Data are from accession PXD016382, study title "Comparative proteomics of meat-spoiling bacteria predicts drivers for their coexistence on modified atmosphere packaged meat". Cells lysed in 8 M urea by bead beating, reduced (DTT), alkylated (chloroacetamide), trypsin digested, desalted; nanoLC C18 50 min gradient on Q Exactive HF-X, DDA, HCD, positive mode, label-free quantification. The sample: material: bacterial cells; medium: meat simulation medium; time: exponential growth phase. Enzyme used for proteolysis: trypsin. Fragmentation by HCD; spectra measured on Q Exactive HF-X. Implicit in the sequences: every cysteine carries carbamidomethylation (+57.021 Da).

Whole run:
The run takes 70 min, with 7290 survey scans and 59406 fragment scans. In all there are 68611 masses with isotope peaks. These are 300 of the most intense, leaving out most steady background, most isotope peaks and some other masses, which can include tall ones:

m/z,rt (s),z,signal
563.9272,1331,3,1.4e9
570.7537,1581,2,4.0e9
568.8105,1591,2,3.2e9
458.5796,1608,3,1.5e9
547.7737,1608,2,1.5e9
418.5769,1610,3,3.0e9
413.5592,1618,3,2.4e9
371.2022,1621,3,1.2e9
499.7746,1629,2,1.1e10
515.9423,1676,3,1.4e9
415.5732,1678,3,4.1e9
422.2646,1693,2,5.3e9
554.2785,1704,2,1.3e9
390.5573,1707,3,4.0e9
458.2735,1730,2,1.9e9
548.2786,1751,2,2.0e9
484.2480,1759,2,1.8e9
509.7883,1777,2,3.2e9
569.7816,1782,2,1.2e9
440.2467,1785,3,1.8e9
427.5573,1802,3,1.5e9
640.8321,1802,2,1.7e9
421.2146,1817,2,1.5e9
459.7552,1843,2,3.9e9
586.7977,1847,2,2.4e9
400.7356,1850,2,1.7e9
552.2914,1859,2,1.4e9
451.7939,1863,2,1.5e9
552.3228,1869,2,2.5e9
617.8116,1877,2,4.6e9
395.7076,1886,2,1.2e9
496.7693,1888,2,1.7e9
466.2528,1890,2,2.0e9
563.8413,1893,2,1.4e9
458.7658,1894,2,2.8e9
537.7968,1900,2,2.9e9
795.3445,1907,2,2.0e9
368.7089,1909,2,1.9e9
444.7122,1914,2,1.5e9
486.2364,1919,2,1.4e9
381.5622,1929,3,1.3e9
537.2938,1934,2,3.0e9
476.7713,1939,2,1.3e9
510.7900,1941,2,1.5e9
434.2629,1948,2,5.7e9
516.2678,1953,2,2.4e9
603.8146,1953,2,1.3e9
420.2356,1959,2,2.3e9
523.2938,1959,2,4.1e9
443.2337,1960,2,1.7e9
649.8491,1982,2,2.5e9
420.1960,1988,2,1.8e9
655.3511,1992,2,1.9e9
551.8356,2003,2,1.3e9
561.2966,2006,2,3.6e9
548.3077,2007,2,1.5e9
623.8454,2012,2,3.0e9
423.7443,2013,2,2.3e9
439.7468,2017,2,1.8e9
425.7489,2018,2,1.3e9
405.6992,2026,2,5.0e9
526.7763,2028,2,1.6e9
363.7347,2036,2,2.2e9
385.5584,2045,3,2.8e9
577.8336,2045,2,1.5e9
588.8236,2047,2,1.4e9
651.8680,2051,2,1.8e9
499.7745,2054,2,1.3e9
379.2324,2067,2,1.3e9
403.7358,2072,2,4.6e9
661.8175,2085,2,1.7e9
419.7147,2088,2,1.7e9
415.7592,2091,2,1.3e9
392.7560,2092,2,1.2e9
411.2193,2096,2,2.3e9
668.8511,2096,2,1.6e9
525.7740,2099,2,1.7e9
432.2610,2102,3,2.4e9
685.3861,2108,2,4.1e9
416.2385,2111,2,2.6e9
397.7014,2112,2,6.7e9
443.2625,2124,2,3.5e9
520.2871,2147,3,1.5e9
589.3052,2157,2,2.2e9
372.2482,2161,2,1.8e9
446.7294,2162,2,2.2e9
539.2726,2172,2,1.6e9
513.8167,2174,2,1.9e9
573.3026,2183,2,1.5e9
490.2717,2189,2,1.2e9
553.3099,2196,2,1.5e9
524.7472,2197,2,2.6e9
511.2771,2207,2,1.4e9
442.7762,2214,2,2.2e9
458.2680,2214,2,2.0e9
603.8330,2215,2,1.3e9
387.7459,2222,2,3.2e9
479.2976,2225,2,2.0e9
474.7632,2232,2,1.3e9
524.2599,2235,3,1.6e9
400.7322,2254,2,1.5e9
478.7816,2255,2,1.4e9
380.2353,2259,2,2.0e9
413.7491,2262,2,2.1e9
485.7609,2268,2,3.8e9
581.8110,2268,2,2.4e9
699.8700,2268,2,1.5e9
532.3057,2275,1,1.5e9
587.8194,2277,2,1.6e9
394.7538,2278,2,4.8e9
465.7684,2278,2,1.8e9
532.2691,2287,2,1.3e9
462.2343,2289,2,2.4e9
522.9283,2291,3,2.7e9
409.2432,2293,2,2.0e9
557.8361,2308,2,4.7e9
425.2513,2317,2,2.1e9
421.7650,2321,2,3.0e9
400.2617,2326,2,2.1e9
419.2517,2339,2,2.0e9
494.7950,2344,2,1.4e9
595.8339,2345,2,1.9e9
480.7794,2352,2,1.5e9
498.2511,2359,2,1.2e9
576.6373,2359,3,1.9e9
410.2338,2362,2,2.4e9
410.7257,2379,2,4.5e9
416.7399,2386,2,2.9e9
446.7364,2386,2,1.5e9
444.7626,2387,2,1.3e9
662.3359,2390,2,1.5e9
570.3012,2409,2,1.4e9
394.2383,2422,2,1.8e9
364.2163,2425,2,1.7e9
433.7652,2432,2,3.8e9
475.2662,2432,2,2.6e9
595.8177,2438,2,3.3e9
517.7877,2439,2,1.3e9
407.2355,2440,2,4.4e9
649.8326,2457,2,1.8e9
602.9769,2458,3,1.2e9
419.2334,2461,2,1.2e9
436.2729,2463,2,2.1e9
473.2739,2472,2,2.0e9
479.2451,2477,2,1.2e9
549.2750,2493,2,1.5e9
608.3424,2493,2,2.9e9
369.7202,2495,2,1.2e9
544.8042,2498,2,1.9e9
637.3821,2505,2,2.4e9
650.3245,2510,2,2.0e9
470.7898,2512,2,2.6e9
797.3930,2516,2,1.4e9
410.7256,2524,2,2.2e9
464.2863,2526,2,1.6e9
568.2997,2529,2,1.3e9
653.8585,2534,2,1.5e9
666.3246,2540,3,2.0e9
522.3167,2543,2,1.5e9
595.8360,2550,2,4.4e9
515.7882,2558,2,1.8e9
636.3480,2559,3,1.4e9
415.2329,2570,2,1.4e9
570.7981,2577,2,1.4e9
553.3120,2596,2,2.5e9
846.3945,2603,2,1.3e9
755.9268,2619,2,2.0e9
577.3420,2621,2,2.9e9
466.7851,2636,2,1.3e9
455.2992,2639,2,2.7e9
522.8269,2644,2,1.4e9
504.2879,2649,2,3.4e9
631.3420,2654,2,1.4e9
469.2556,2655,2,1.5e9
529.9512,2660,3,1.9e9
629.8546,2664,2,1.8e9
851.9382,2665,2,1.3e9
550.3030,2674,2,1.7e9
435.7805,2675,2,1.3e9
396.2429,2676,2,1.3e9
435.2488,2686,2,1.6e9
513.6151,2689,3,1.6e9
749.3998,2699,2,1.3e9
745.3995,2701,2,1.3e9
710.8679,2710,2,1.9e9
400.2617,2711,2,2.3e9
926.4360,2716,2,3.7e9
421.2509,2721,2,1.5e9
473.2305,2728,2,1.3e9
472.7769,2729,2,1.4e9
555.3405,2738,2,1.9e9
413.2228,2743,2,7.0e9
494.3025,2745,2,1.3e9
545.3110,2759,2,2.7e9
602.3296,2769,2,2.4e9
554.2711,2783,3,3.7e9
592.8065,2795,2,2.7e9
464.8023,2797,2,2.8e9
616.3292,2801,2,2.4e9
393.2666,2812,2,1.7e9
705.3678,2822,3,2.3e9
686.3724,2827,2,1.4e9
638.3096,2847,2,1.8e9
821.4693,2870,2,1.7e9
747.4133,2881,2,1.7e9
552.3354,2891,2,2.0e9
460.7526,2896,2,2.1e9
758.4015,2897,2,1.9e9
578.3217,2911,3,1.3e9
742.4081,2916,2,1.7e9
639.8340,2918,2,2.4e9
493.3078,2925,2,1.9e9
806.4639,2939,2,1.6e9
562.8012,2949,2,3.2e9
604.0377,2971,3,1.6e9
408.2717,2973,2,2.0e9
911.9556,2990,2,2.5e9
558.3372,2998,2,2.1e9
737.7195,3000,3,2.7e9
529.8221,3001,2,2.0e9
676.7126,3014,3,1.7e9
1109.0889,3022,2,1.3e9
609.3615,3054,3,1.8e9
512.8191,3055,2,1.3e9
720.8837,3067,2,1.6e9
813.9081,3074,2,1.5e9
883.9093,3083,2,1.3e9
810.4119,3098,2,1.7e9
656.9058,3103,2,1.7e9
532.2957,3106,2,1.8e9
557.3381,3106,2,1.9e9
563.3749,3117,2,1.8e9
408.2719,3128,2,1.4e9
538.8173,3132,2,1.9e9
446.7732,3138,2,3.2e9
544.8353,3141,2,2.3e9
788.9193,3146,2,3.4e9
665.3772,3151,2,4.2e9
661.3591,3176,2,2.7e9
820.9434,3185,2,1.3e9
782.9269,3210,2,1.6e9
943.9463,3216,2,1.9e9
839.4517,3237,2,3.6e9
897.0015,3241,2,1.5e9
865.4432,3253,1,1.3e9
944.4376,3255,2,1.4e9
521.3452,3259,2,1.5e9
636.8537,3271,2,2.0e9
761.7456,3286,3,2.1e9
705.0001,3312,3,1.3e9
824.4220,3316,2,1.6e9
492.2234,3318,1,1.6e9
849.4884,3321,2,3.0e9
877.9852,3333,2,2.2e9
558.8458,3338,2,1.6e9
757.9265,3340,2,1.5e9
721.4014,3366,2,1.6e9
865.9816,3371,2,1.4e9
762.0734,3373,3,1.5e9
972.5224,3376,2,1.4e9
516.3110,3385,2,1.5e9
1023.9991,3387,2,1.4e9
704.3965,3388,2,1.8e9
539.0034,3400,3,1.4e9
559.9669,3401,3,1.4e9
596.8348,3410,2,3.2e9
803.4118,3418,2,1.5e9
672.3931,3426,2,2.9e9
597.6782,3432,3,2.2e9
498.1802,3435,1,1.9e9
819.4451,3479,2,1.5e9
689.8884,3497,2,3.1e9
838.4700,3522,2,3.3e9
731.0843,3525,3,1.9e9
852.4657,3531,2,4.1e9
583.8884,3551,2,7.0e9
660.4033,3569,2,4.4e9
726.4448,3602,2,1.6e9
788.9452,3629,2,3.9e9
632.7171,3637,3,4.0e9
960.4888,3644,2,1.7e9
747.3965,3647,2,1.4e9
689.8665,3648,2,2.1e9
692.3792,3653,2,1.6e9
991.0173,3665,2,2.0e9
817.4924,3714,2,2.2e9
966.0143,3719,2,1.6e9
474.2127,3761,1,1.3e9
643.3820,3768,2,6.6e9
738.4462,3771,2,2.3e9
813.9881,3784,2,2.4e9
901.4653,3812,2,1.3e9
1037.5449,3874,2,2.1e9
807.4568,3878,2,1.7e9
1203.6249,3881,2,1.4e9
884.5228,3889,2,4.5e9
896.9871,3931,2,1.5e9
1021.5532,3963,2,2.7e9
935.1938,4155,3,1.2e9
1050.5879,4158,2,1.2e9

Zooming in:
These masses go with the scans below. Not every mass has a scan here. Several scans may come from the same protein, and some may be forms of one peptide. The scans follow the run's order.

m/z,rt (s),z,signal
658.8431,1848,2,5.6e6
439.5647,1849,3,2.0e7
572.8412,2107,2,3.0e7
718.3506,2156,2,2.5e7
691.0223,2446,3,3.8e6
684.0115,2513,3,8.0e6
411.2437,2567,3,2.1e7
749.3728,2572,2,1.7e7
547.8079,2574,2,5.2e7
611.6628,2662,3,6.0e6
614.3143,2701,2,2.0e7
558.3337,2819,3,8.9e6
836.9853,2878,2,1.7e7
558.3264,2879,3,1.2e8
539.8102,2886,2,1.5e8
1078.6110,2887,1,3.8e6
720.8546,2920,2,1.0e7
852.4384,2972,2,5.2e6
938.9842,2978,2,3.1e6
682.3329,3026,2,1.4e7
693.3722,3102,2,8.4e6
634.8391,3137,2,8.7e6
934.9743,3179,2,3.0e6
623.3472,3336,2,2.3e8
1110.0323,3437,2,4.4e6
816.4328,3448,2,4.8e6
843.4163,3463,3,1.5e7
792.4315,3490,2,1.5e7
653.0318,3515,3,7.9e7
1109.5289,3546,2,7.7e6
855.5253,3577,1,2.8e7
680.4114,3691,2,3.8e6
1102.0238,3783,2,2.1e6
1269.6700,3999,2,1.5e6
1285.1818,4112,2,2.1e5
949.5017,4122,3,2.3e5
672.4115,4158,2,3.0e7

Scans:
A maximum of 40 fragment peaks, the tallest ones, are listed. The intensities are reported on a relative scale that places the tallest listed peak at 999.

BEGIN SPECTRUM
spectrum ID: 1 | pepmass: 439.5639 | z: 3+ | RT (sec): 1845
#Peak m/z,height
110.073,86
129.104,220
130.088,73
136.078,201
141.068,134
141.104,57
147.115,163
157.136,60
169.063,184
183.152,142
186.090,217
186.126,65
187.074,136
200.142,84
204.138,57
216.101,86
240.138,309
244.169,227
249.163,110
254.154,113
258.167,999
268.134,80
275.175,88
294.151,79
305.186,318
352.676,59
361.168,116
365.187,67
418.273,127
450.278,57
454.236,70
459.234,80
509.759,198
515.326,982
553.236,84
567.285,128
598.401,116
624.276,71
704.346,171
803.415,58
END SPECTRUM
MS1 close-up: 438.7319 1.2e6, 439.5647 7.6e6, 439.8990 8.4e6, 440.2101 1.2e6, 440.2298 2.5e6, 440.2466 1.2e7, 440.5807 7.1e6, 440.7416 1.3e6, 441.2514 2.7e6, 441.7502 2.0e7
Candidate peptides:
1. ANITNVHYEAGK | confident
From: Putative RNA methyltransferase (YfjO) (BTBSAS_10189, A0A2X0QC70)
Annotation: 110.073 is immonium H; 129.104 is y1-18; 130.088 is y1-17; 136.078 is immonium Y; 147.115 is y1; 169.063 is b2-17; 186.090 is b2; 186.126 is y2-18; 204.138 is y2; 275.175 is y3; 352.676 is y6(2+); 459.234 is y8(2+); 509.759 is y9(2+); 567.285 is y5; 704.346 is y6; 803.415 is y7

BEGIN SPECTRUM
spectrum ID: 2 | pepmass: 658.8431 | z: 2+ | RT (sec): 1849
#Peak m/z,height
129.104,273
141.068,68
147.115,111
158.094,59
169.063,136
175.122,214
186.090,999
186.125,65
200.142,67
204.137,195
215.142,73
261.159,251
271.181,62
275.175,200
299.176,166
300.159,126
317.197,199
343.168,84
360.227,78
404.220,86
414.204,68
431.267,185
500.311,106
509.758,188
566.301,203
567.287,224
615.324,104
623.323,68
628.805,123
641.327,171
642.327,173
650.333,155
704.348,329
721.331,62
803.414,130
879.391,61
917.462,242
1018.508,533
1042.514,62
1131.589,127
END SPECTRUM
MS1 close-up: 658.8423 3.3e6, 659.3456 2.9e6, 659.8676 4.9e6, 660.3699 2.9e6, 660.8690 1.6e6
Same neutral mass as scan 1, at another charge and at about the same time. Shared peaks include scan 1's b2, y1, y2, y3, y5, y6, y7 and y9(2+).
Candidate peptides:
1. ANITNVHYEAGK | confident
From: Putative RNA methyltransferase (YfjO) (BTBSAS_10189, A0A2X0QC70)
Annotation: 129.104 is y1-18; 147.115 is y1; 158.094 is a2; 169.063 is b2-17; 186.090 is b2; 186.125 is y2-18; 204.137 is y2; 215.142 is int. IT; 271.181 is a3; 275.175 is y3; 299.176 is b3; 404.220 is y4; 509.758 is y9(2+); 566.301 is y10(2+); 567.287 is y5; 623.323 is y11(2+); 650.333 is precursor-17(2+); 704.348 is y6; 803.414 is y7; 917.462 is y8; 1018.508 is y9; 1042.514 is b9; 1131.589 is y10

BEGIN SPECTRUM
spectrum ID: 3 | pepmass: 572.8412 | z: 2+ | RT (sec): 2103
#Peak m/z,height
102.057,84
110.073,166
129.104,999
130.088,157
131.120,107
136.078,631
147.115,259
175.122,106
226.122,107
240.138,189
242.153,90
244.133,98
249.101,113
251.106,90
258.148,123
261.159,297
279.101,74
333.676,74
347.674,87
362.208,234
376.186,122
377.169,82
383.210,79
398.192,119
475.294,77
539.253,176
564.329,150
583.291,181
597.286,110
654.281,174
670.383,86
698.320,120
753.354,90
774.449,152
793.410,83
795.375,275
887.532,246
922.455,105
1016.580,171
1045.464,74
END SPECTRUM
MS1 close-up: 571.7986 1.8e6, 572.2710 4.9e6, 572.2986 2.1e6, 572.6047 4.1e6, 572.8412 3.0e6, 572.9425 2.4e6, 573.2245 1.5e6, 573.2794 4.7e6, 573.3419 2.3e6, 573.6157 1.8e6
Candidate peptides:
1. KELGEIISQK | confident
From: Ribosome-binding factor A (rbfA, A0A1D2K5S2)
Annotation: 102.057 is immonium E; 129.104 is y1-18; 130.088 is y1-17; 147.115 is y1; 240.138 is b2-18; 258.148 is b2; 362.208 is y3; 475.294 is y4; 564.329 is precursor-17(2+); 670.383 is b6; 774.449 is y7; 887.532 is y8; 1016.580 is y9
Probable co-eluting peptide: IQQHYYEVDYDNK, 3+, precursor 572.27. Ions: 242.153 is b2; 261.159 is y2; 376.186 is y3; 539.253 is y4; 654.281 is y5; 753.354 is y6; 1045.464 is y8

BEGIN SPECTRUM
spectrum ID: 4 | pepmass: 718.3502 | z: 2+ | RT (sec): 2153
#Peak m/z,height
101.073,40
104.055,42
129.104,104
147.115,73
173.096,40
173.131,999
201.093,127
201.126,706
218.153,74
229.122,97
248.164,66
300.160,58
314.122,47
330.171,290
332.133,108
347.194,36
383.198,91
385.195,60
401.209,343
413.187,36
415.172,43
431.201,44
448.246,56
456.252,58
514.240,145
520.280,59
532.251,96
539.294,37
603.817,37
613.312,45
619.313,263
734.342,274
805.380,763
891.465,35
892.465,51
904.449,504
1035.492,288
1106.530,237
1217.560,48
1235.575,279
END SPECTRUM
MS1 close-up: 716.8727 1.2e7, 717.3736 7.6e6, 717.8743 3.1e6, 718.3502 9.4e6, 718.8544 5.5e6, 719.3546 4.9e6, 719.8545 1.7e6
Candidate peptides:
1. TVEAMVADGNTEAK | confident
From: Probable butyrate kinase (buk, A0A1D2L7A5)
Annotation: 104.055 is immonium M; 129.104 is y1-18; 147.115 is y1; 173.131 is a2; 201.126 is b2; 218.153 is y2; 229.122 is int. VE; 300.160 is int. VEA; 314.122 is int. EAM-18; 330.171 is b3; 332.133 is int. EAM; 347.194 is y3; 383.198 is b4-18; 401.209 is b4; 431.201 is int. VEAM; 448.246 is y4; 514.240 is b5-18; 532.251 is b5; 613.312 is b6-18; 619.313 is y6; 734.342 is y7; 805.380 is y8; 904.449 is y9; 1035.492 is y10; 1106.530 is y11; 1217.560 is y12-18; 1235.575 is y12

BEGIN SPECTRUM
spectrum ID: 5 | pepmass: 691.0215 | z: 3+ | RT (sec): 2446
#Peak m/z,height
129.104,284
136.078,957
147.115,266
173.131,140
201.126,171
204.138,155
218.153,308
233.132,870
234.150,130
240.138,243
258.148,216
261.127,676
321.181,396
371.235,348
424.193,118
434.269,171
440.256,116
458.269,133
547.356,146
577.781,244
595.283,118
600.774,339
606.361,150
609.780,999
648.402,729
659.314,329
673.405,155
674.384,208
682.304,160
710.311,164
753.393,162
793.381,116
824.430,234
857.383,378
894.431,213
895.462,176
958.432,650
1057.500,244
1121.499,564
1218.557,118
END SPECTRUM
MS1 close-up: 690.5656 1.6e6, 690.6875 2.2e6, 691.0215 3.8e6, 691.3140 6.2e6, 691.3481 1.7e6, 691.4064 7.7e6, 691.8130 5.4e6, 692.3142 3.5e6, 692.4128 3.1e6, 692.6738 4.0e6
Candidate peptides:
1. DKWQLQTSSTAAM[Oxidation]TSTLGK isolated at M+1 | probable
From: Glycine/betaine ABC transporter (opuAC, A0A1D2K3G7)
Annotation: 129.104 is y1-18; 147.115 is y1; 201.126 is y4-17(2+); 204.138 is y2; 753.393 is y7; 824.430 is y8; 895.462 is y9

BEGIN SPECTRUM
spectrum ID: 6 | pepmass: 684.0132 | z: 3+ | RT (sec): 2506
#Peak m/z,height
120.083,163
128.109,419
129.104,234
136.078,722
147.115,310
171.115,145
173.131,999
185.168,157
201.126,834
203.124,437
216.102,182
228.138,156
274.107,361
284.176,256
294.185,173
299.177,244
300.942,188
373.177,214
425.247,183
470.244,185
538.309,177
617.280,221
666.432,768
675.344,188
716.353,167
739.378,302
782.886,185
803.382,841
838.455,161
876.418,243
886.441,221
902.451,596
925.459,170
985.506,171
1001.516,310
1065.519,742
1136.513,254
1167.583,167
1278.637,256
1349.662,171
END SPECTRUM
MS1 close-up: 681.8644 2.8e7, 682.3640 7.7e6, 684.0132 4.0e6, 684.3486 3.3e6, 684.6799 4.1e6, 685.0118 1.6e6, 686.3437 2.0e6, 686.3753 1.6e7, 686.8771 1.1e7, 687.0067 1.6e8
Candidate peptides:
1. VTGDLSQANVYVSVM[Oxidation]GHEK | confident
From: Ribosome-binding factor A (rbfA, A0A1D2K5S2)
Annotation: 129.104 is y1-18; 136.078 is immonium Y; 147.115 is y1; 173.131 is a2; 201.126 is b2; 216.102 is int. SQ; 274.107 is int. TGD; 373.177 is b4; 470.244 is y4; 617.280 is y5; 675.344 is y12(2+); 716.353 is y6; 739.378 is y13(2+); 782.886 is y14(2+); 803.382 is y7; 838.455 is y8-64; 886.441 is b9; 902.451 is y8; 925.459 is y17(2+); 985.506 is b10; 1001.516 is y9-64; 1065.519 is y9; 1278.637 is y11; 1349.662 is y12

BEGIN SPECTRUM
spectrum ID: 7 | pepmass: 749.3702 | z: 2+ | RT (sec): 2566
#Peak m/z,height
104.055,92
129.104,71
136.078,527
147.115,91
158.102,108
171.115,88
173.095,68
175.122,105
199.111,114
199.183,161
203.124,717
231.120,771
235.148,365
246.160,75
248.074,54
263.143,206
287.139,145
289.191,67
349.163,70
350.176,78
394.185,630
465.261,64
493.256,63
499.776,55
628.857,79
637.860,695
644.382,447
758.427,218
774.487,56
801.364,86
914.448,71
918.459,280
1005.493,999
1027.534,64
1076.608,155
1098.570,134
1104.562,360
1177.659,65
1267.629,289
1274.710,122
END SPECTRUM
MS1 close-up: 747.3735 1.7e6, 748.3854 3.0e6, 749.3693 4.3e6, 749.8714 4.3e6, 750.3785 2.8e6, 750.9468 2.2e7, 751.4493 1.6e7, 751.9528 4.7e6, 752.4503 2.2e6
Candidate peptides:
1. MVYVSCNPSTLAR | probable
From: Putative RNA methyltransferase (YfjO) (BTBSAS_10189, A0A2X0QC70)
Annotation: 104.055 is immonium M; 136.078 is immonium Y; 175.122 is y1; 203.124 is a2; 231.120 is b2; 235.148 is int. VY-28; 246.160 is y2; 248.074 is int. SC; 263.143 is int. VY; 350.176 is int. YVS; 394.185 is b3; 465.261 is a4; 493.256 is b4; 644.382 is y6; 758.427 is y7; 918.459 is y8; 1005.493 is y9; 1104.562 is y10; 1267.629 is y11

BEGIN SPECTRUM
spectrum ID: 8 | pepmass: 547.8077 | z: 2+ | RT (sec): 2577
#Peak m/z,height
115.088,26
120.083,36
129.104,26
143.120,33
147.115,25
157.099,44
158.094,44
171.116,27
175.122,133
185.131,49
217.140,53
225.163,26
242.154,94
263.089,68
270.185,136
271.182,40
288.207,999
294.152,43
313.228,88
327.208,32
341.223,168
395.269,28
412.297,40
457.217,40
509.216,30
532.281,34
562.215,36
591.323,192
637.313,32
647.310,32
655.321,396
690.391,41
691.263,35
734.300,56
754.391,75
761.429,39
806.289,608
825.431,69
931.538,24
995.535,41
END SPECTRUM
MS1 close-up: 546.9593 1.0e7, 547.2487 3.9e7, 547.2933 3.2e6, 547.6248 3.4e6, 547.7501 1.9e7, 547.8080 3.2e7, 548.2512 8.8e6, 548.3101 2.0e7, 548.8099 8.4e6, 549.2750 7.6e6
Candidate peptides:
1. VGLAVPTYM[Oxidation]K | confident
From: Glycine/betaine ABC transporter (opuAC, A0A1D2K3G7)
Annotation: 129.104 is a2; 147.115 is y1; 157.099 is b2; 242.154 is int. GLA; 270.185 is b3; 294.152 is y2; 313.228 is a4; 341.223 is b4; 457.217 is y3; 509.216 is int. PTYM[Oxidation]; 591.323 is y5-64; 637.313 is y5-18; 655.321 is y5; 690.391 is y6-64; 754.391 is y6; 761.429 is y7-64; 825.431 is y7; 931.538 is y9-64; 995.535 is y9

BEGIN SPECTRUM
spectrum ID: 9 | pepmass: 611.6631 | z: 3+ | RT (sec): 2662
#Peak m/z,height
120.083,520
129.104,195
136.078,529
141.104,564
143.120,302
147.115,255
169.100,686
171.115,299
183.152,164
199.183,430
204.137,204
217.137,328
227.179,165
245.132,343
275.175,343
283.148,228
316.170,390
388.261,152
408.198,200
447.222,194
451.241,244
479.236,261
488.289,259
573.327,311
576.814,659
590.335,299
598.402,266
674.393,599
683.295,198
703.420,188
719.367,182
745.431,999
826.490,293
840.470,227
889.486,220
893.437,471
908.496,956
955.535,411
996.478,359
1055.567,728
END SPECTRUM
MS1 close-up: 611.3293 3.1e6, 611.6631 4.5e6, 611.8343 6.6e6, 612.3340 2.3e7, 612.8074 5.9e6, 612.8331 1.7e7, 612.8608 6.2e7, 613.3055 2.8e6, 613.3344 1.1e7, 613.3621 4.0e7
Candidate peptides:
1. KQLQDLNVPIYDEEK isolated at M+1 | likely
From: Putative RNA methyltransferase (YfjO) (BTBSAS_10189, A0A2X0QC70), if the peptide is right
Annotation: 120.083 is b2-18(2+); 129.104 is y1-18; 136.078 is immonium Y; 147.115 is y1; 447.222 is y7(2+); 683.295 is y5; 840.470 is b7; 893.437 is y7

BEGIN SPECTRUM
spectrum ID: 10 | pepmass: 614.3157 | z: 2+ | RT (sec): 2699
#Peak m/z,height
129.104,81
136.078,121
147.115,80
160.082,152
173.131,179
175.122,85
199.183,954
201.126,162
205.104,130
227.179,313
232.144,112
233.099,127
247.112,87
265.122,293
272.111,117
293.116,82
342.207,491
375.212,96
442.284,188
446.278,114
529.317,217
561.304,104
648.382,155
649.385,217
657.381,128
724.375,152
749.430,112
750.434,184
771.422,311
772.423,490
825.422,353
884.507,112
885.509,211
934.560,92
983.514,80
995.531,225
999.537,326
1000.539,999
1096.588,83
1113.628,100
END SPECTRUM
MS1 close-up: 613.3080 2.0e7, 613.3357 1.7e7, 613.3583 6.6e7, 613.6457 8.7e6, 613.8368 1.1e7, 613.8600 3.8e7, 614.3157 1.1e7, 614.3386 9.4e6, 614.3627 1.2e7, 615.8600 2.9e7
Candidate peptides:
1. MTGITYDLSAR | confident
From: Putative RNA methyltransferase (YfjO) (BTBSAS_10189, A0A2X0QC70)
Annotation: 136.078 is immonium Y; 175.122 is y1; 205.104 is a2; 233.099 is b2; 272.111 is b3-18; 446.278 is y4; 561.304 is y5; 724.375 is y6; 825.422 is y7; 995.531 is y9; 1096.588 is y10
Probable co-eluting peptide: IIDINQSPIGR, 2+, precursor 613.36. Ions: 227.179 is b2; 232.144 is y2; 342.207 is b3; 442.284 is y4; 529.317 is y5; 657.381 is y6; 771.422 is y7; 884.507 is y8; 999.537 is y9

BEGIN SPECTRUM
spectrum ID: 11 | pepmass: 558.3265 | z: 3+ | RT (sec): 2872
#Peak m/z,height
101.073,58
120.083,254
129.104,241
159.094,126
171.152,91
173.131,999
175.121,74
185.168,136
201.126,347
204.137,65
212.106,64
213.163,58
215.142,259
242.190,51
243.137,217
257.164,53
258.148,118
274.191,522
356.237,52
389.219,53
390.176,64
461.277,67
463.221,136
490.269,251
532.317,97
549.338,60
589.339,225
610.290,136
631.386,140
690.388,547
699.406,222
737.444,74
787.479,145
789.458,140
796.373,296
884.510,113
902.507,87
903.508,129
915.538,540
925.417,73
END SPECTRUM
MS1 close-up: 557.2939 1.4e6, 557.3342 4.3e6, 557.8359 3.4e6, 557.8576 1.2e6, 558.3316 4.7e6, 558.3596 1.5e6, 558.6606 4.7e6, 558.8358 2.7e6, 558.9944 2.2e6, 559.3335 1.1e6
Candidate peptides:
1. LKNPNLGFVTVTDVR | confident
From: Ribosome-binding factor A (rbfA, A0A1D2K5S2)
Annotation: 120.083 is immonium F; 175.121 is y1; 242.190 is b2; 257.164 is y2-17; 274.191 is y2; 356.237 is b3; 389.219 is y3; 490.269 is y4; 589.339 is y5; 690.388 is y6; 737.444 is b7; 789.458 is y7; 884.510 is b8

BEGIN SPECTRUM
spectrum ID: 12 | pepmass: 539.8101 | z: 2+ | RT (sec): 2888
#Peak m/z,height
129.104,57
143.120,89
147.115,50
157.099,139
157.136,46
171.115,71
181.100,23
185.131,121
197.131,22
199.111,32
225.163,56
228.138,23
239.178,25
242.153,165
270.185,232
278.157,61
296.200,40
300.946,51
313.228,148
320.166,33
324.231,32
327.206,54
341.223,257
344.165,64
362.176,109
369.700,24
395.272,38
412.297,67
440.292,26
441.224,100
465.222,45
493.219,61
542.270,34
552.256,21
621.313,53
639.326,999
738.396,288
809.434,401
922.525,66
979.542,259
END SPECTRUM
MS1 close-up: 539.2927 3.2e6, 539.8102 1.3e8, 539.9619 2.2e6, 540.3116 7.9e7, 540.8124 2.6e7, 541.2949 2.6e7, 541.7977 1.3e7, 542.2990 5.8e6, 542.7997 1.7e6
Against scan 8, this peptide measures about 16.00 Da lighter. Recurring here: that scan's b2, b3, b4 and y1. Shifted by that mass: scan 8's y2 to 278.157, y3 to 441.224, y5 to 639.326, y6 to 738.396, y7 to 809.434.
Candidate peptides:
1. VGLAVPTYMK | confident
From: Glycine/betaine ABC transporter (opuAC, A0A1D2K3G7)
Annotation: 129.104 is a2; 143.120 is int. GL-28; 147.115 is y1; 157.099 is b2; 157.136 is int. LA-28; 171.115 is int. GL; 181.100 is int. PT-18; 185.131 is int. LA; 197.131 is int. VP; 199.111 is int. PT; 242.153 is int. GLA; 270.185 is b3; 278.157 is y2; 313.228 is a4; 320.166 is y5(2+); 341.223 is b4; 344.165 is int. PTY-18; 362.176 is int. PTY; 369.700 is y6(2+); 412.297 is a5; 440.292 is b5; 441.224 is y3; 493.219 is int. PTYM; 542.270 is y4; 621.313 is y5-18; 639.326 is y5; 738.396 is y6; 809.434 is y7; 922.525 is y8; 979.542 is y9

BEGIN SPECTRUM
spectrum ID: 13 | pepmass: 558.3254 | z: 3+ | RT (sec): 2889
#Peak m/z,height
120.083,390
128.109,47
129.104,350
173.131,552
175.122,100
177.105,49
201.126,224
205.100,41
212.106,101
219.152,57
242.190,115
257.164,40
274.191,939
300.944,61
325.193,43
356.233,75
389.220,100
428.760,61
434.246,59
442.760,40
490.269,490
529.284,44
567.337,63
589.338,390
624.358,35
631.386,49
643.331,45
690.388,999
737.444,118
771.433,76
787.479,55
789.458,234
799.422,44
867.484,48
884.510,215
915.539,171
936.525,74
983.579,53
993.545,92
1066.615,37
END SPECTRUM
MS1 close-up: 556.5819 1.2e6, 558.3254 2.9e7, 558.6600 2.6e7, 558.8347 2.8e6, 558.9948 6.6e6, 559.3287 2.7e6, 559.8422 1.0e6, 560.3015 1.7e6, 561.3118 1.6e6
Same precursor as scan 11 and at about the same time. Recurring here: scan 11's b8, y1, y2, y3, y4, y5, y6 and y7.
Candidate peptides:
1. LKNPNLGFVTVTDVR | confident
From: Ribosome-binding factor A (rbfA, A0A1D2K5S2)
Annotation: 120.083 is immonium F; 173.131 is int. VT-28; 175.122 is y1; 177.105 is int. GF-28; 201.126 is int. VT; 205.100 is int. GF; 212.106 is int. NP; 242.190 is b2; 257.164 is y2-17; 274.191 is y2; 325.193 is int. PNL; 356.233 is b3; 389.220 is y3; 434.246 is b8-17(2+); 442.760 is b8(2+); 490.269 is y4; 529.284 is int. PNLGF; 567.337 is b5; 589.338 is y5; 690.388 is y6; 737.444 is b7; 789.458 is y7; 867.484 is b8-17; 884.510 is b8; 936.525 is y8; 983.579 is b9; 993.545 is y9; 1066.615 is b10-18

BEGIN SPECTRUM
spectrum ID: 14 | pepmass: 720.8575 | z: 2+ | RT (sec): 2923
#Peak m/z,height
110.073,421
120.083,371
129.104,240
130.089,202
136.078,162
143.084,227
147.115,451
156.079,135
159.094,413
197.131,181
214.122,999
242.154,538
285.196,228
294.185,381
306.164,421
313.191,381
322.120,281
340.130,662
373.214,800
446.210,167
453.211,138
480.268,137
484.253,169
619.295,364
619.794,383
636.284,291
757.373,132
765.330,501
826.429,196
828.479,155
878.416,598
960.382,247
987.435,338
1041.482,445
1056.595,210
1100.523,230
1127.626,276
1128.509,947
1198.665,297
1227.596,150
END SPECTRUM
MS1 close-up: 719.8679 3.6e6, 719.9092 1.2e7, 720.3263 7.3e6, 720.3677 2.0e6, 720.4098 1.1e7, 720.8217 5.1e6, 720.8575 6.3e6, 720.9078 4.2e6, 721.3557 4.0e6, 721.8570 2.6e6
Candidate peptides:
1. GGVVSYLETNDMR | confident
From: Probable butyrate kinase (buk, A0A1D2L7A5)
Annotation: 136.078 is immonium Y; 214.122 is b3; 285.196 is a4; 306.164 is y2; 313.191 is b4; 636.284 is y5; 765.330 is y6; 878.416 is y7; 1041.482 is y8; 1128.509 is y9; 1227.596 is y10
Probable co-eluting peptide: SDHLDDYNWFK, 2+, precursor 720.32. Ions: 147.115 is y1; 294.185 is y2; 340.130 is b3; 480.268 is y3; 757.373 is y5; 960.382 is b8; 987.435 is y7; 1100.523 is y8

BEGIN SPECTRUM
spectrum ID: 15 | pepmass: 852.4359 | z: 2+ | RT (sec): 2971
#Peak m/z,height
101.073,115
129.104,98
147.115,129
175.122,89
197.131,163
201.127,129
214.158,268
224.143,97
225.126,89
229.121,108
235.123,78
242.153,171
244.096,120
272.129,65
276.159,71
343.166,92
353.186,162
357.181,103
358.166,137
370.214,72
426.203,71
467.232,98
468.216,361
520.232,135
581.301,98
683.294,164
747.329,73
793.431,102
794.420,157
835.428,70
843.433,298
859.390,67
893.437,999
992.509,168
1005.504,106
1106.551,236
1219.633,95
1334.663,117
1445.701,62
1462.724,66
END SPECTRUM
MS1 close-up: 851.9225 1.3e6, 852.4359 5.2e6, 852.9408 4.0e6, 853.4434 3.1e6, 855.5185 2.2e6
Candidate peptides:
1. QLQDLNVPIYDEEK | probable
From: Putative RNA methyltransferase (YfjO) (BTBSAS_10189, A0A2X0QC70)
Annotation: 101.073 is a1; 129.104 is y1-18; 147.115 is y1; 197.131 is int. VP; 201.127 is int. DL-28; 214.158 is a2; 224.143 is b2-18; 225.126 is b2-17; 229.121 is int. DL; 242.153 is b2; 244.096 is int. QD; 276.159 is y2; 343.166 is int. DLN; 353.186 is b3-17; 357.181 is int. LQD; 370.214 is b3; 467.232 is b4-18; 468.216 is b4-17; 520.232 is y4; 581.301 is b5-17; 683.294 is y5; 747.329 is int. PIYDEE; 793.431 is b7-18; 794.420 is b7-17; 843.433 is precursor-18(2+); 893.437 is y7; 992.509 is y8; 1106.551 is y9; 1219.633 is y10; 1334.663 is y11; 1445.701 is y12-17; 1462.724 is y12

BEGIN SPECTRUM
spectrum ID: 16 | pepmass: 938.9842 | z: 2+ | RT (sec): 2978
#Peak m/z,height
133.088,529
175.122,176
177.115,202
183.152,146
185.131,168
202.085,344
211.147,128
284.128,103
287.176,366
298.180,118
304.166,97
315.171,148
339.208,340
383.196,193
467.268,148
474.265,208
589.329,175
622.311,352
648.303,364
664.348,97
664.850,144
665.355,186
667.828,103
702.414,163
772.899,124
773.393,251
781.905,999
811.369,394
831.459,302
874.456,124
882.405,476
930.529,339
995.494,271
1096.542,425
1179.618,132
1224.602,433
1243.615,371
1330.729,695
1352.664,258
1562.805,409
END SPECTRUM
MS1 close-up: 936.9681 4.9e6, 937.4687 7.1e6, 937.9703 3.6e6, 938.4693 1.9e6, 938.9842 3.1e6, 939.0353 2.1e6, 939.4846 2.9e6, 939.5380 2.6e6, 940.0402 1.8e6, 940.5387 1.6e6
Candidate peptides:
1. SGGLPLQQTLAYSQEER | confident
From: Probable butyrate kinase (buk, A0A1D2L7A5)
Annotation: 175.122 is y1; 183.152 is int. LP-28; 185.131 is int. LA; 202.085 is b3; 211.147 is int. LP; 287.176 is a4; 304.166 is y2; 315.171 is b4; 339.208 is int. PLQ; 467.268 is int. PLQQ; 648.303 is y5; 667.828 is y11-18(2+); 772.899 is y13-18(2+); 773.393 is y13-17(2+); 781.905 is y13(2+); 811.369 is y6; 882.405 is y7; 995.494 is y8; 1096.542 is y9; 1224.602 is y10; 1352.664 is y11; 1562.805 is y13

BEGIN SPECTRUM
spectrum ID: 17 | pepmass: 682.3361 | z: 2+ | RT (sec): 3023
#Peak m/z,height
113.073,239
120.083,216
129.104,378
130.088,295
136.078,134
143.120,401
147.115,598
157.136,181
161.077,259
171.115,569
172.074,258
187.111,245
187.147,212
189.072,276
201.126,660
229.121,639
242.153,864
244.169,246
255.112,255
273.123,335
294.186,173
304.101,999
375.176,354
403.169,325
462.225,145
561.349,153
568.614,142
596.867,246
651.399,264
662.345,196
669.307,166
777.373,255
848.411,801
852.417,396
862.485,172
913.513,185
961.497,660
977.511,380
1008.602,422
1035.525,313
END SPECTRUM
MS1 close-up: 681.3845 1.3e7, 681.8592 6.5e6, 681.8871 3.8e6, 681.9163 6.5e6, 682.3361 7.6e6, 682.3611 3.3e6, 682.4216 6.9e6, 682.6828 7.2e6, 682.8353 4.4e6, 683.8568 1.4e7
Candidate peptides:
1. GMDVIADSIEDAK | confident
From: Putative RNA methyltransferase (YfjO) (BTBSAS_10189, A0A2X0QC70)
Annotation: 129.104 is y1-18; 130.088 is y1-17; 147.115 is y1; 161.077 is a2; 189.072 is b2; 201.126 is y2-17; 304.101 is b3; 375.176 is a4; 403.169 is b4; 462.225 is y4; 662.345 is y6; 777.373 is y7; 848.411 is y8; 961.497 is y9

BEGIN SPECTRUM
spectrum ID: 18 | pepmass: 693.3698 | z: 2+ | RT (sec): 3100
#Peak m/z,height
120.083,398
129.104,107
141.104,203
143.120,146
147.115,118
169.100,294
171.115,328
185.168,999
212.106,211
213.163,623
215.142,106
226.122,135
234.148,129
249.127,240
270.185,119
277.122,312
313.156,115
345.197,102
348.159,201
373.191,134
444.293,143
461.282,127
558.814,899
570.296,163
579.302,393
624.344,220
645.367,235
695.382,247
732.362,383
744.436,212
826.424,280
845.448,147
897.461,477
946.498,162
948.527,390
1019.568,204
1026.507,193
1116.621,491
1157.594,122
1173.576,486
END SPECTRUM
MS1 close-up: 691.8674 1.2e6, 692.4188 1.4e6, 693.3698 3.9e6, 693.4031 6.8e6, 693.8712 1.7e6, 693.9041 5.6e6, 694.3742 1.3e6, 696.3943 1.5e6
Candidate peptides:
1. IVFEAMAYQVSK | confident
From: Probable butyrate kinase (buk, A0A1D2L7A5)
Annotation: 120.083 is immonium F; 129.104 is y1-18; 147.115 is y1; 185.168 is a2; 213.163 is b2; 234.148 is y2; 348.159 is int. FEA; 461.282 is y4; 624.344 is y5; 695.382 is y6; 826.424 is y7; 897.461 is y8; 1026.507 is y9; 1173.576 is y10
Probable co-eluting peptide: GLVPAGFVSNPVTK, 2+, precursor 693.40. Ions: 171.115 is b2; 270.185 is b3; 645.367 is y6; 744.436 is y7; 948.527 is y9; 1019.568 is y10; 1116.621 is y11

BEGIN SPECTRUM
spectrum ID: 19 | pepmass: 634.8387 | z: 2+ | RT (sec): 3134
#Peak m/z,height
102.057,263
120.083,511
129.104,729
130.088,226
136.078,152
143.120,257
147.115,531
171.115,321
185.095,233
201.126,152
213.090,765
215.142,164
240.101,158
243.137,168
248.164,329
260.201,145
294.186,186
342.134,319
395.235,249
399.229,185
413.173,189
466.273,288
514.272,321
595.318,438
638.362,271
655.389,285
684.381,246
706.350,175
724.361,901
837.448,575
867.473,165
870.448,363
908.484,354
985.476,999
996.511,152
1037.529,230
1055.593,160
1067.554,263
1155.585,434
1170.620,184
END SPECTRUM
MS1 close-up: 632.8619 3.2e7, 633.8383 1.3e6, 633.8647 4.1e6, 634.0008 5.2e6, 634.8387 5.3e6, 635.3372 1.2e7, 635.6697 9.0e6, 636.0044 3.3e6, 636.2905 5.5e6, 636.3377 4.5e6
Candidate peptides:
1. IGIN[Deamidated]GEGIGYFK | confident
From: Putative RNA methyltransferase (YfjO) (BTBSAS_10189, A0A2X0QC70)
Annotation: 102.057 is immonium E; 120.083 is immonium F; 129.104 is y1-18; 130.088 is y1-17; 136.078 is immonium Y; 143.120 is a2; 147.115 is y1; 171.115 is b2; 294.186 is y2; 399.229 is b4; 514.272 is y4; 684.381 is y6; 870.448 is y8; 985.476 is y9; 1155.585 is y11

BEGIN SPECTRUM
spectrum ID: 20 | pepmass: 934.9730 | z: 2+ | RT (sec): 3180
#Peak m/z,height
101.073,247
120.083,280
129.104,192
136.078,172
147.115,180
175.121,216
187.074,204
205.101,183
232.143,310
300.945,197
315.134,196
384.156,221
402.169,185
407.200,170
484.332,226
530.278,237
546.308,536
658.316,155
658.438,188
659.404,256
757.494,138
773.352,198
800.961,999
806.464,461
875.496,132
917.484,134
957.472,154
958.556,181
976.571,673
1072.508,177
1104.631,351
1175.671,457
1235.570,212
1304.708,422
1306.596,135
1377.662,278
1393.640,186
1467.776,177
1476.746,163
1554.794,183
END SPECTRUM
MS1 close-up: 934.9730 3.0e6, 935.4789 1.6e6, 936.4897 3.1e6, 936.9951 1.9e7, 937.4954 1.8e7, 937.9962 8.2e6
Candidate peptides:
1. DAQSYEAQGLFISQVGR | confident
From: Copper resistance protein CopC (CNY62_04040, A0A1D2LUU7)
Annotation: 101.073 is immonium Q; 120.083 is immonium F; 136.078 is immonium Y; 175.121 is y1; 187.074 is b2; 232.143 is y2; 315.134 is b3; 384.156 is b4-18; 402.169 is b4; 546.308 is y5; 806.464 is y7; 958.556 is y9-18; 976.571 is y9; 1104.631 is y10; 1175.671 is y11; 1304.708 is y12; 1393.640 is b13-17; 1467.776 is y13

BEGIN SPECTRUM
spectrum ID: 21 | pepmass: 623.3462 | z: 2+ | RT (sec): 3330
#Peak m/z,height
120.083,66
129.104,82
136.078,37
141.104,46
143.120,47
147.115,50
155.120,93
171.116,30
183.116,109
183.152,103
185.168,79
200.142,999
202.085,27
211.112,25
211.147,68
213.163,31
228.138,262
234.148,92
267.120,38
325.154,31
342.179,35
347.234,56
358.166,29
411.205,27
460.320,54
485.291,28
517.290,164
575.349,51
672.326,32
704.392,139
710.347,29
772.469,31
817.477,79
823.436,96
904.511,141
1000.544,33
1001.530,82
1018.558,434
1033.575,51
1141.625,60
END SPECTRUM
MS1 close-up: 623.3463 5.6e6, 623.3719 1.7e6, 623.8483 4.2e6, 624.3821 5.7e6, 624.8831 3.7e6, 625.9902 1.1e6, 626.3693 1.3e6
Candidate peptides:
1. NINSIEDLLSK | confident
From: Glycine/betaine ABC transporter (opuAC, A0A1D2K3G7)
Annotation: 129.104 is y1-18; 147.115 is y1; 200.142 is a2; 202.085 is int. NS; 211.112 is b2-17; 228.138 is b2; 234.148 is y2; 325.154 is b3-17; 342.179 is b3; 347.234 is y3; 358.166 is int. IED; 411.205 is b4-18; 460.320 is y4; 575.349 is y5; 704.392 is y6; 817.477 is y7; 904.511 is y8; 1000.544 is y9-18; 1001.530 is y9-17; 1018.558 is y9

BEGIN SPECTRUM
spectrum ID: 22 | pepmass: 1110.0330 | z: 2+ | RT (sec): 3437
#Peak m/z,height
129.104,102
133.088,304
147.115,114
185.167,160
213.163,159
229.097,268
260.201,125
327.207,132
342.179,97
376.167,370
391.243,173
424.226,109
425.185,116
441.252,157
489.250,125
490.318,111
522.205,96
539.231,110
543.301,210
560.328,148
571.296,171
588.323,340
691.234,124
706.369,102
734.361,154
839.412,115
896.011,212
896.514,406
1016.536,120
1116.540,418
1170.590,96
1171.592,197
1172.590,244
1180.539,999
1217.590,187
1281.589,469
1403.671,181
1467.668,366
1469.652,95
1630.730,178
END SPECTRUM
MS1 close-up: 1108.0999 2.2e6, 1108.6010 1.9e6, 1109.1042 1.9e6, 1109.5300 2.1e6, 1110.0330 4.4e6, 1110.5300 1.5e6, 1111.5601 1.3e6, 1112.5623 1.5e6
Candidate peptides:
1. VLNNFYWTPEDM[Oxidation]SDVMLK isolated at M+1 | confident
From: Glycine/betaine ABC transporter (opuAC, A0A1D2K3G7)
Annotation: 129.104 is y1-18; 147.115 is y1; 185.167 is a2; 213.163 is b2; 229.097 is int. NN; 260.201 is y2; 327.207 is b3; 342.179 is int. LNN; 376.167 is int. NNF; 391.243 is y3; 424.226 is b4-17; 425.185 is int. NFY; 441.252 is b4; 489.250 is int. LNNF; 490.318 is y4; 539.231 is int. NNFY; 560.328 is a5; 571.296 is b5-17; 588.323 is b5; 691.234 is int. PEDM[Oxidation]SD; 734.361 is b6-17; 839.412 is y7; 1116.540 is y10-64; 1180.539 is y10; 1217.590 is y11-64; 1281.589 is y11; 1403.671 is y12-64; 1467.668 is y12; 1630.730 is y13

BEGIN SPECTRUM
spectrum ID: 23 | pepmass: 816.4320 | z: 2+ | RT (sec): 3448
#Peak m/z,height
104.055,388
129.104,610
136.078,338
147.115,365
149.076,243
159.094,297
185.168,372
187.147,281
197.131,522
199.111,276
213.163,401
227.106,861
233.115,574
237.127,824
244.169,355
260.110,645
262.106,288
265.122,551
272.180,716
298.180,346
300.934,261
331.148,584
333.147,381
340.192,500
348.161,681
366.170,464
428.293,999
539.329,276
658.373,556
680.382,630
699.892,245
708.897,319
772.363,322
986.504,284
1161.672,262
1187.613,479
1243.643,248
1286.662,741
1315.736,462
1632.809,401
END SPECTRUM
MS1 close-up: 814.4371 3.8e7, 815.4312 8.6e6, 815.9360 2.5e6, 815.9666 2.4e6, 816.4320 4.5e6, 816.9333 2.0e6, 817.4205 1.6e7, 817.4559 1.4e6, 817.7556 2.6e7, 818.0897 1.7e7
Candidate peptides:
1. WIDEGFKPDVVIVD | unlikely
From: Putative RNA methyltransferase (YfjO) (BTBSAS_10189, A0A2X0QC70), if the peptide is right
Annotation: 159.094 is immonium W; 233.115 is y2; 272.180 is a2; 1286.662 is b11

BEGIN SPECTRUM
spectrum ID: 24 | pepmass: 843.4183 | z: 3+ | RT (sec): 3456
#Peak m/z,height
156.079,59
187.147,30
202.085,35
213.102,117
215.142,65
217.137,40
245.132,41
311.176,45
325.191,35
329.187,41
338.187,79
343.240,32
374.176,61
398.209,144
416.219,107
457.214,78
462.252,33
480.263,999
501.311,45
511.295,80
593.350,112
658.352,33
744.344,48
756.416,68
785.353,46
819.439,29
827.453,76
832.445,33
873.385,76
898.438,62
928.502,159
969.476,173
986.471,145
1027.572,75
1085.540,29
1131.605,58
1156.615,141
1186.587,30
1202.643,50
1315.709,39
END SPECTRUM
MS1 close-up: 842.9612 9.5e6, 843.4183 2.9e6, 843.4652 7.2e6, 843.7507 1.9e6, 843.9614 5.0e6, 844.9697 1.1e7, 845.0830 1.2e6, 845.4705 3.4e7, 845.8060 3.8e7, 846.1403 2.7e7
Candidate peptides:
1. TASHSTEALAPFETVIEQYDYR | probable
From: Probable butyrate kinase (buk, A0A1D2L7A5)
Annotation: 338.187 is y2; 744.344 is y5; 785.353 is b8; 873.385 is y6; 898.438 is b9; 969.476 is b10; 986.471 is y7; 1085.540 is y8; 1186.587 is y9

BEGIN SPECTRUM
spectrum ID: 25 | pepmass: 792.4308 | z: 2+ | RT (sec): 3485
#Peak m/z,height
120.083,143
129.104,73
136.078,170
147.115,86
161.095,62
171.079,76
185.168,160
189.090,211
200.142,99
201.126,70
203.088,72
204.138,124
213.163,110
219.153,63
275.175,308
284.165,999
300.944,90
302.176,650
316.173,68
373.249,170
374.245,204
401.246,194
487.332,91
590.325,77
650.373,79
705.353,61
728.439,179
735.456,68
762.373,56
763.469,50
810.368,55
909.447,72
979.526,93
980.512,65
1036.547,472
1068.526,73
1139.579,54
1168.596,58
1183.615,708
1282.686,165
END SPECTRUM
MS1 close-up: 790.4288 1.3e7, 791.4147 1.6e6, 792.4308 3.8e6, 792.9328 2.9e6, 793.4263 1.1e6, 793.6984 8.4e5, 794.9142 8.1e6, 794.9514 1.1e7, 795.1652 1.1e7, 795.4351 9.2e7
Candidate peptides:
1. TSLVFGDETFLVAGK | confident
From: Putative RNA methyltransferase (YfjO) (BTBSAS_10189, A0A2X0QC70)
Annotation: 120.083 is immonium F; 129.104 is y1-18; 147.115 is y1; 161.095 is a2; 171.079 is b2-18; 185.168 is int. LV-28; 189.090 is b2; 201.126 is int. SL; 204.138 is y2; 213.163 is int. LV; 275.175 is y3; 284.165 is b3-18; 302.176 is b3; 373.249 is a4; 374.245 is y4; 401.246 is b4; 487.332 is y5; 735.456 is y7; 979.526 is y9; 1036.547 is y10; 1183.615 is y11; 1282.686 is y12

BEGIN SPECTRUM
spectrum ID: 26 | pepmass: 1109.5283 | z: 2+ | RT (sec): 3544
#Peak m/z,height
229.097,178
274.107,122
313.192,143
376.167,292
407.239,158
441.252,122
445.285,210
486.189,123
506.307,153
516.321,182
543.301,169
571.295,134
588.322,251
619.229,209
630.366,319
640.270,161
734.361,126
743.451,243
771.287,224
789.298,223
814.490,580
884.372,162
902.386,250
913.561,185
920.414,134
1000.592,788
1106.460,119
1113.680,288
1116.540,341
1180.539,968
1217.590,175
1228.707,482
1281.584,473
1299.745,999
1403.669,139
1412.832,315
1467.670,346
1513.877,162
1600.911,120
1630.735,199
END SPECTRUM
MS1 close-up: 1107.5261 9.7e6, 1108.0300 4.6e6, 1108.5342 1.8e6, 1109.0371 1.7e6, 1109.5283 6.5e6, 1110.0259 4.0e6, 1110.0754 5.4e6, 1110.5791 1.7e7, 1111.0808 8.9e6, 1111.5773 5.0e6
Candidate peptides:
1. VLNNFYWTPEDMSDVM[Oxidation]LK | probable
From: Glycine/betaine ABC transporter (opuAC, A0A1D2K3G7)
Annotation: 376.167 is int. NNF; 407.239 is y3; 441.252 is b4; 506.307 is y4; 571.295 is b5-17; 588.322 is b5; 734.361 is b6-17; 1116.540 is y10-64; 1180.539 is y10; 1217.590 is y11-64; 1281.584 is y11; 1403.669 is y12-64; 1467.670 is y12; 1630.735 is y13
Probable co-eluting peptide: SGETEDSTIADISVALNAGQIK, 2+, precursor 1110.07. Ions: 274.107 is b3; 445.285 is y4; 516.321 is y5; 619.229 is b6; 630.366 is y6; 743.451 is y7; 814.490 is y8; 913.561 is y9; 1000.592 is y10; 1106.460 is b11; 1113.680 is y11; 1228.707 is y12; 1299.745 is y13; 1412.832 is y14; 1513.877 is y15; 1600.911 is y16

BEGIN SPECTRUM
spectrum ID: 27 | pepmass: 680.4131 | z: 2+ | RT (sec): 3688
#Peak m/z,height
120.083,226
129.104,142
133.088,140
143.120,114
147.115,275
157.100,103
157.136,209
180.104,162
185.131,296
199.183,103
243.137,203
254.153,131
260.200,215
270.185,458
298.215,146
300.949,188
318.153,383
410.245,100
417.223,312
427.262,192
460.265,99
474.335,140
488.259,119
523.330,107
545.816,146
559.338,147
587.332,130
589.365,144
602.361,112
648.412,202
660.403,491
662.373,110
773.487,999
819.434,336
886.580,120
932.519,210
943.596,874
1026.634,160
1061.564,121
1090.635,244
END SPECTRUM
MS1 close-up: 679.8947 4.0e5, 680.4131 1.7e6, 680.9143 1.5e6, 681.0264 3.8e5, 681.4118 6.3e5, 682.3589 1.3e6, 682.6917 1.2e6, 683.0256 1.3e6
Candidate peptides:
1. VGLM[Oxidation]GIIADTILK | confident
From: Cytokinin riboside 5'-monophosphate phosphoribohydrolase (CNY62_05865, A0A1D2KTI9)
Annotation: 129.104 is a2; 147.115 is y1; 157.100 is b2; 157.136 is int. IA-28; 185.131 is int. IA; 260.200 is y2; 270.185 is b3; 298.215 is int. IIA; 318.153 is int. GLM[Oxidation]; 410.245 is b5-64; 417.223 is b4; 474.335 is y4; 523.330 is b6-64; 545.816 is y10(2+); 559.338 is a6; 587.332 is b6; 589.365 is y5; 602.361 is y11(2+); 648.412 is precursor-64(2+); 660.403 is y6; 773.487 is y7; 886.580 is y8; 943.596 is y9; 1026.634 is y10-64; 1090.635 is y10

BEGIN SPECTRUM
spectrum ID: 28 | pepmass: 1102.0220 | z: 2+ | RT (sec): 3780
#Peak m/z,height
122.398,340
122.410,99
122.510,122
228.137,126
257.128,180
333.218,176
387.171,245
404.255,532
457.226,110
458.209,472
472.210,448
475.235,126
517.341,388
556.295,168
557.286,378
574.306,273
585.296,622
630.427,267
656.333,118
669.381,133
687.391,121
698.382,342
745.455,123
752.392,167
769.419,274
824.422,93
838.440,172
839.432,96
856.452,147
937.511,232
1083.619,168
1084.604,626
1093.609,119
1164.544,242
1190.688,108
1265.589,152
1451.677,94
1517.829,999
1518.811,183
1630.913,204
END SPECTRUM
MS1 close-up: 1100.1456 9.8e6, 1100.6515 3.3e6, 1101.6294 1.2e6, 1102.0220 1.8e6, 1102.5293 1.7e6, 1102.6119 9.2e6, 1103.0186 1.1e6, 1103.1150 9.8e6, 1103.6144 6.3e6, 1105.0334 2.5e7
Candidate peptides:
1. VLNN[Deamidated]FYWTPEDMSDVMLK | unlikely
2. VLN[Deamidated]NFYWTPEDMSDVMLK | unlikely
From: Glycine/betaine ABC transporter (opuAC, A0A1D2K3G7), if the peptide is right
Annotation, taking the likeliest candidate: 1164.544 is y10; 1265.589 is b10; 1451.677 is y12

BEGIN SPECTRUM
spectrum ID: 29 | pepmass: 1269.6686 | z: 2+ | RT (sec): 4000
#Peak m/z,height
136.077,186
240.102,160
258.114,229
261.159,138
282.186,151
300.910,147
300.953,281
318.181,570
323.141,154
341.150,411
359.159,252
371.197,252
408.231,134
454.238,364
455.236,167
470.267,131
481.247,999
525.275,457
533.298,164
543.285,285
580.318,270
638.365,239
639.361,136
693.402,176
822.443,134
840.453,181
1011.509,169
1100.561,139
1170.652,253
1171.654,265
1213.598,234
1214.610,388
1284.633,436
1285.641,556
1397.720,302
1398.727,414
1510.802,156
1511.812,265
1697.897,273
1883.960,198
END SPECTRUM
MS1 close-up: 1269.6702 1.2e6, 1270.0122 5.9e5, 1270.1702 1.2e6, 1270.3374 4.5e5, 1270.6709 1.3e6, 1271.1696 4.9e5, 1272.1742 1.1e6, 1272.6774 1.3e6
Candidate peptides:
1. EQTIALGEWLLANNYELVYGGGK | confident
From: Cytokinin riboside 5'-monophosphate phosphoribohydrolase (CNY62_05865, A0A1D2KTI9)
Annotation: 136.077 is immonium Y; 240.102 is b2-18; 258.114 is b2; 261.159 is y3; 318.181 is y4; 341.150 is b3-18; 359.159 is b3; 371.197 is int. ALGE; 454.238 is b4-18; 481.247 is y5; 525.275 is b5-18; 543.285 is b5; 580.318 is y6; 638.365 is b6-18; 693.402 is y7; 822.443 is y8; 1213.598 is y11; 1284.633 is y12; 1285.641 is y12 M+1; 1397.720 is y13; 1398.727 is y13 M+1; 1510.802 is y14; 1511.812 is y14 M+1

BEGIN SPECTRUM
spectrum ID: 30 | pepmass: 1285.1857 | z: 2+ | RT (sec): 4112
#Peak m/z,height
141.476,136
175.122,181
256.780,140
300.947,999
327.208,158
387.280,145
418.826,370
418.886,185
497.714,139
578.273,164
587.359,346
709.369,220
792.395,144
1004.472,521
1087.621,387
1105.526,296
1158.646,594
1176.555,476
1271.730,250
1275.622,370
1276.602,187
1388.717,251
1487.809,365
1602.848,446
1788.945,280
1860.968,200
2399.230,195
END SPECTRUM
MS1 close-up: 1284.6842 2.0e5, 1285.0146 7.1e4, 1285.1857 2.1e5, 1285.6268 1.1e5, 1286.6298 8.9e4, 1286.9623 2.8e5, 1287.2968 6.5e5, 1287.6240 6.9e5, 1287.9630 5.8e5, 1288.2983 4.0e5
Candidate peptides:
1. LTMTYVAWDSEIASTNVVAEVLR isolated at M+1 | probable
From: Glycine/betaine ABC transporter (opuAC, A0A1D2K3G7)
Annotation: 175.122 is y1; 387.280 is y3; 587.359 is y5; 709.369 is b6; 1087.621 is y10; 1158.646 is y11; 1271.730 is y12; 1487.809 is y14; 1602.848 is y15; 1788.945 is y16

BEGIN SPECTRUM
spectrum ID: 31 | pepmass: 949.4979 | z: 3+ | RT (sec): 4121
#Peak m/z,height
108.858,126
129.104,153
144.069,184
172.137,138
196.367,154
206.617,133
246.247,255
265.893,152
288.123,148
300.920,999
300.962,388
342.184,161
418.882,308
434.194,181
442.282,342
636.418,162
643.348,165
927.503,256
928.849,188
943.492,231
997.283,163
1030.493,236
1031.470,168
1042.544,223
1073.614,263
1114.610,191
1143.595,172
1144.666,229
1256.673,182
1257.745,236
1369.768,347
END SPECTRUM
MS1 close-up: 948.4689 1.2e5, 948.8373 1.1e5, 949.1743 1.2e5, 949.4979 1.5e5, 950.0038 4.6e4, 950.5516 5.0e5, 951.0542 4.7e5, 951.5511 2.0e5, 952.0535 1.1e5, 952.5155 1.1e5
Candidate peptides: unassigned

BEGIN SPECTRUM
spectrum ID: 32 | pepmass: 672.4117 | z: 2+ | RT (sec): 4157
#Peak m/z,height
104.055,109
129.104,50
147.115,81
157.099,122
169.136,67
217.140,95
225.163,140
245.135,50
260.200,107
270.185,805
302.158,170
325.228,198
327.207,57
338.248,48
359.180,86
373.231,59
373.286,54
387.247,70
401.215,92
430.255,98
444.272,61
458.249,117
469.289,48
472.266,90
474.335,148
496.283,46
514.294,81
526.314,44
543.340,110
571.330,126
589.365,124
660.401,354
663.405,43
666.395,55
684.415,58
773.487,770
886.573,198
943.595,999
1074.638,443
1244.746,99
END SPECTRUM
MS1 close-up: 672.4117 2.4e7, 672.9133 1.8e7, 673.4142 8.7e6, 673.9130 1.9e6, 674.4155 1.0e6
Against scan 27, this peptide measures about 16.00 Da lighter. The peaks in common include scan 27's y1, y2, y4, y5, y6, y7, y8 and y9. Moved by the same mass: that scan's b6 to 571.330, y10 to 1074.638.
Candidate peptides:
1. VGLMGIIADTILK | confident
From: Cytokinin riboside 5'-monophosphate phosphoribohydrolase (CNY62_05865, A0A1D2KTI9)
Annotation: 104.055 is immonium M; 129.104 is a2; 147.115 is y1; 157.099 is b2; 217.140 is int. LM-28; 245.135 is int. LM; 260.200 is y2; 270.185 is b3; 302.158 is int. GLM; 359.180 is int. GLMG; 373.286 is y3; 387.247 is y7(2+); 430.255 is a5; 458.249 is b5; 474.335 is y4; 543.340 is a6; 571.330 is b6; 589.365 is y5; 660.401 is y6; 663.405 is precursor-18(2+); 684.415 is b7; 773.487 is y7; 886.573 is y8; 943.595 is y9; 1074.638 is y10; 1244.746 is y12

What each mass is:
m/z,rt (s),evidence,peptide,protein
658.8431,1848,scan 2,ANITNVHYEAGK,Putative RNA methyltransferase (YfjO) (A0A2X0QC70)
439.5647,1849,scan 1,ANITNVHYEAGK,Putative RNA methyltransferase (YfjO) (A0A2X0QC70)
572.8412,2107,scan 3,KELGEIISQK,rbfA
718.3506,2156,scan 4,TVEAMVADGNTEAK,buk
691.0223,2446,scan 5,DKWQLQTSSTAAM[Oxidation]TSTLGK isolated at M+1,opuAC
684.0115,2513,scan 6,VTGDLSQANVYVSVM[Oxidation]GHEK,rbfA
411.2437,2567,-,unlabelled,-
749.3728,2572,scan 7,MVYVSCNPSTLAR,Putative RNA methyltransferase (YfjO) (A0A2X0QC70)
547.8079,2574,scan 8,VGLAVPTYM[Oxidation]K,opuAC
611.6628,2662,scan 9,KQLQDLNVPIYDEEK isolated at M+1 (uncertain),"Putative RNA methyltransferase (YfjO) (A0A2X0QC70), if the peptide is right"
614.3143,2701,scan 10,MTGITYDLSAR,Putative RNA methyltransferase (YfjO) (A0A2X0QC70)
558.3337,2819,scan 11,LKNPNLGFVTVTDVR,rbfA
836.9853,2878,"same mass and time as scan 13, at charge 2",LKNPNLGFVTVTDVR,rbfA
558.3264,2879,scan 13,LKNPNLGFVTVTDVR,rbfA
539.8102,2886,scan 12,VGLAVPTYMK,opuAC
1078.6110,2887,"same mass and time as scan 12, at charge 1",VGLAVPTYMK,opuAC
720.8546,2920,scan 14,GGVVSYLETNDMR,buk
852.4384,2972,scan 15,QLQDLNVPIYDEEK,Putative RNA methyltransferase (YfjO) (A0A2X0QC70)
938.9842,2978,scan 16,SGGLPLQQTLAYSQEER,buk
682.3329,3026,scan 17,GMDVIADSIEDAK,Putative RNA methyltransferase (YfjO) (A0A2X0QC70)
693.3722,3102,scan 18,IVFEAMAYQVSK,buk
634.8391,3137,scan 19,IGIN[Deamidated]GEGIGYFK,Putative RNA methyltransferase (YfjO) (A0A2X0QC70)
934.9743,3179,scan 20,DAQSYEAQGLFISQVGR,Copper resistance protein CopC (A0A1D2LUU7)
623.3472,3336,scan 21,NINSIEDLLSK,opuAC
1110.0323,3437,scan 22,VLNNFYWTPEDM[Oxidation]SDVMLK isolated at M+1,opuAC
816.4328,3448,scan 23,WIDEGFKPDVVIVD (only a guess),"Putative RNA methyltransferase (YfjO) (A0A2X0QC70), if the peptide is right"
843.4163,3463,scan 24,TASHSTEALAPFETVIEQYDYR,buk
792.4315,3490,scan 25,TSLVFGDETFLVAGK,Putative RNA methyltransferase (YfjO) (A0A2X0QC70)
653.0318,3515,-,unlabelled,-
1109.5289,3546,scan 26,VLNNFYWTPEDMSDVM[Oxidation]LK,opuAC
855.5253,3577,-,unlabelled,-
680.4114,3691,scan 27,VGLM[Oxidation]GIIADTILK,Cytokinin riboside 5'-monophosphate phosphoribohydrolase (A0A1D2KTI9)
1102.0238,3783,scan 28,VLNN[Deamidated]FYWTPEDMSDVMLK (only a guess),"opuAC, if the peptide is right"
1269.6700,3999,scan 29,EQTIALGEWLLANNYELVYGGGK,Cytokinin riboside 5'-monophosphate phosphoribohydrolase (A0A1D2KTI9)
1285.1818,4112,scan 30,LTMTYVAWDSEIASTNVVAEVLR isolated at M+1,opuAC
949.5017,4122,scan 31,unlabelled,-
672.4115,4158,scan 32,VGLMGIIADTILK,Cytokinin riboside 5'-monophosphate phosphoribohydrolase (A0A1D2KTI9)

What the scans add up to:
- Scans 1, 2, 7, 10, 15, 17, 19 and 25: 7 peptides of Putative RNA methyltransferase (YfjO) (BTBSAS_10189, A0A2X0QC70). These scans cover residues 23-34, 186-199, 258-272, 279-289, 341-353, 359-370 and 413-425 of its 461 residues. Scans 9 and 23 may belong here too.
- Scans 3, 6, 11 and 13: 3 peptides of Ribosome-binding factor A (rbfA, A0A1D2K5S2). These scans cover residues 15-58 of its 115 residues.
- Scans 4, 14, 16, 18 and 24: 5 peptides of Probable butyrate kinase (buk, A0A1D2L7A5). These scans cover residues 30-51, 216-232 and 246-284 of its 363 residues.
- Scans 5, 8, 12, 21, 22, 26 and 30: 5 peptides of Glycine/betaine ABC transporter (opuAC, A0A1D2K3G7). These scans cover residues 65-83, 141-158, 195-217 and 277-297 of its 297 residues. Scan 28 may belong here too.
- Scans 27, 29 and 32: 2 peptides of Cytokinin riboside 5'-monophosphate phosphoribohydrolase (CNY62_05865, A0A1D2KTI9). These scans cover residues 20-55 of its 188 residues.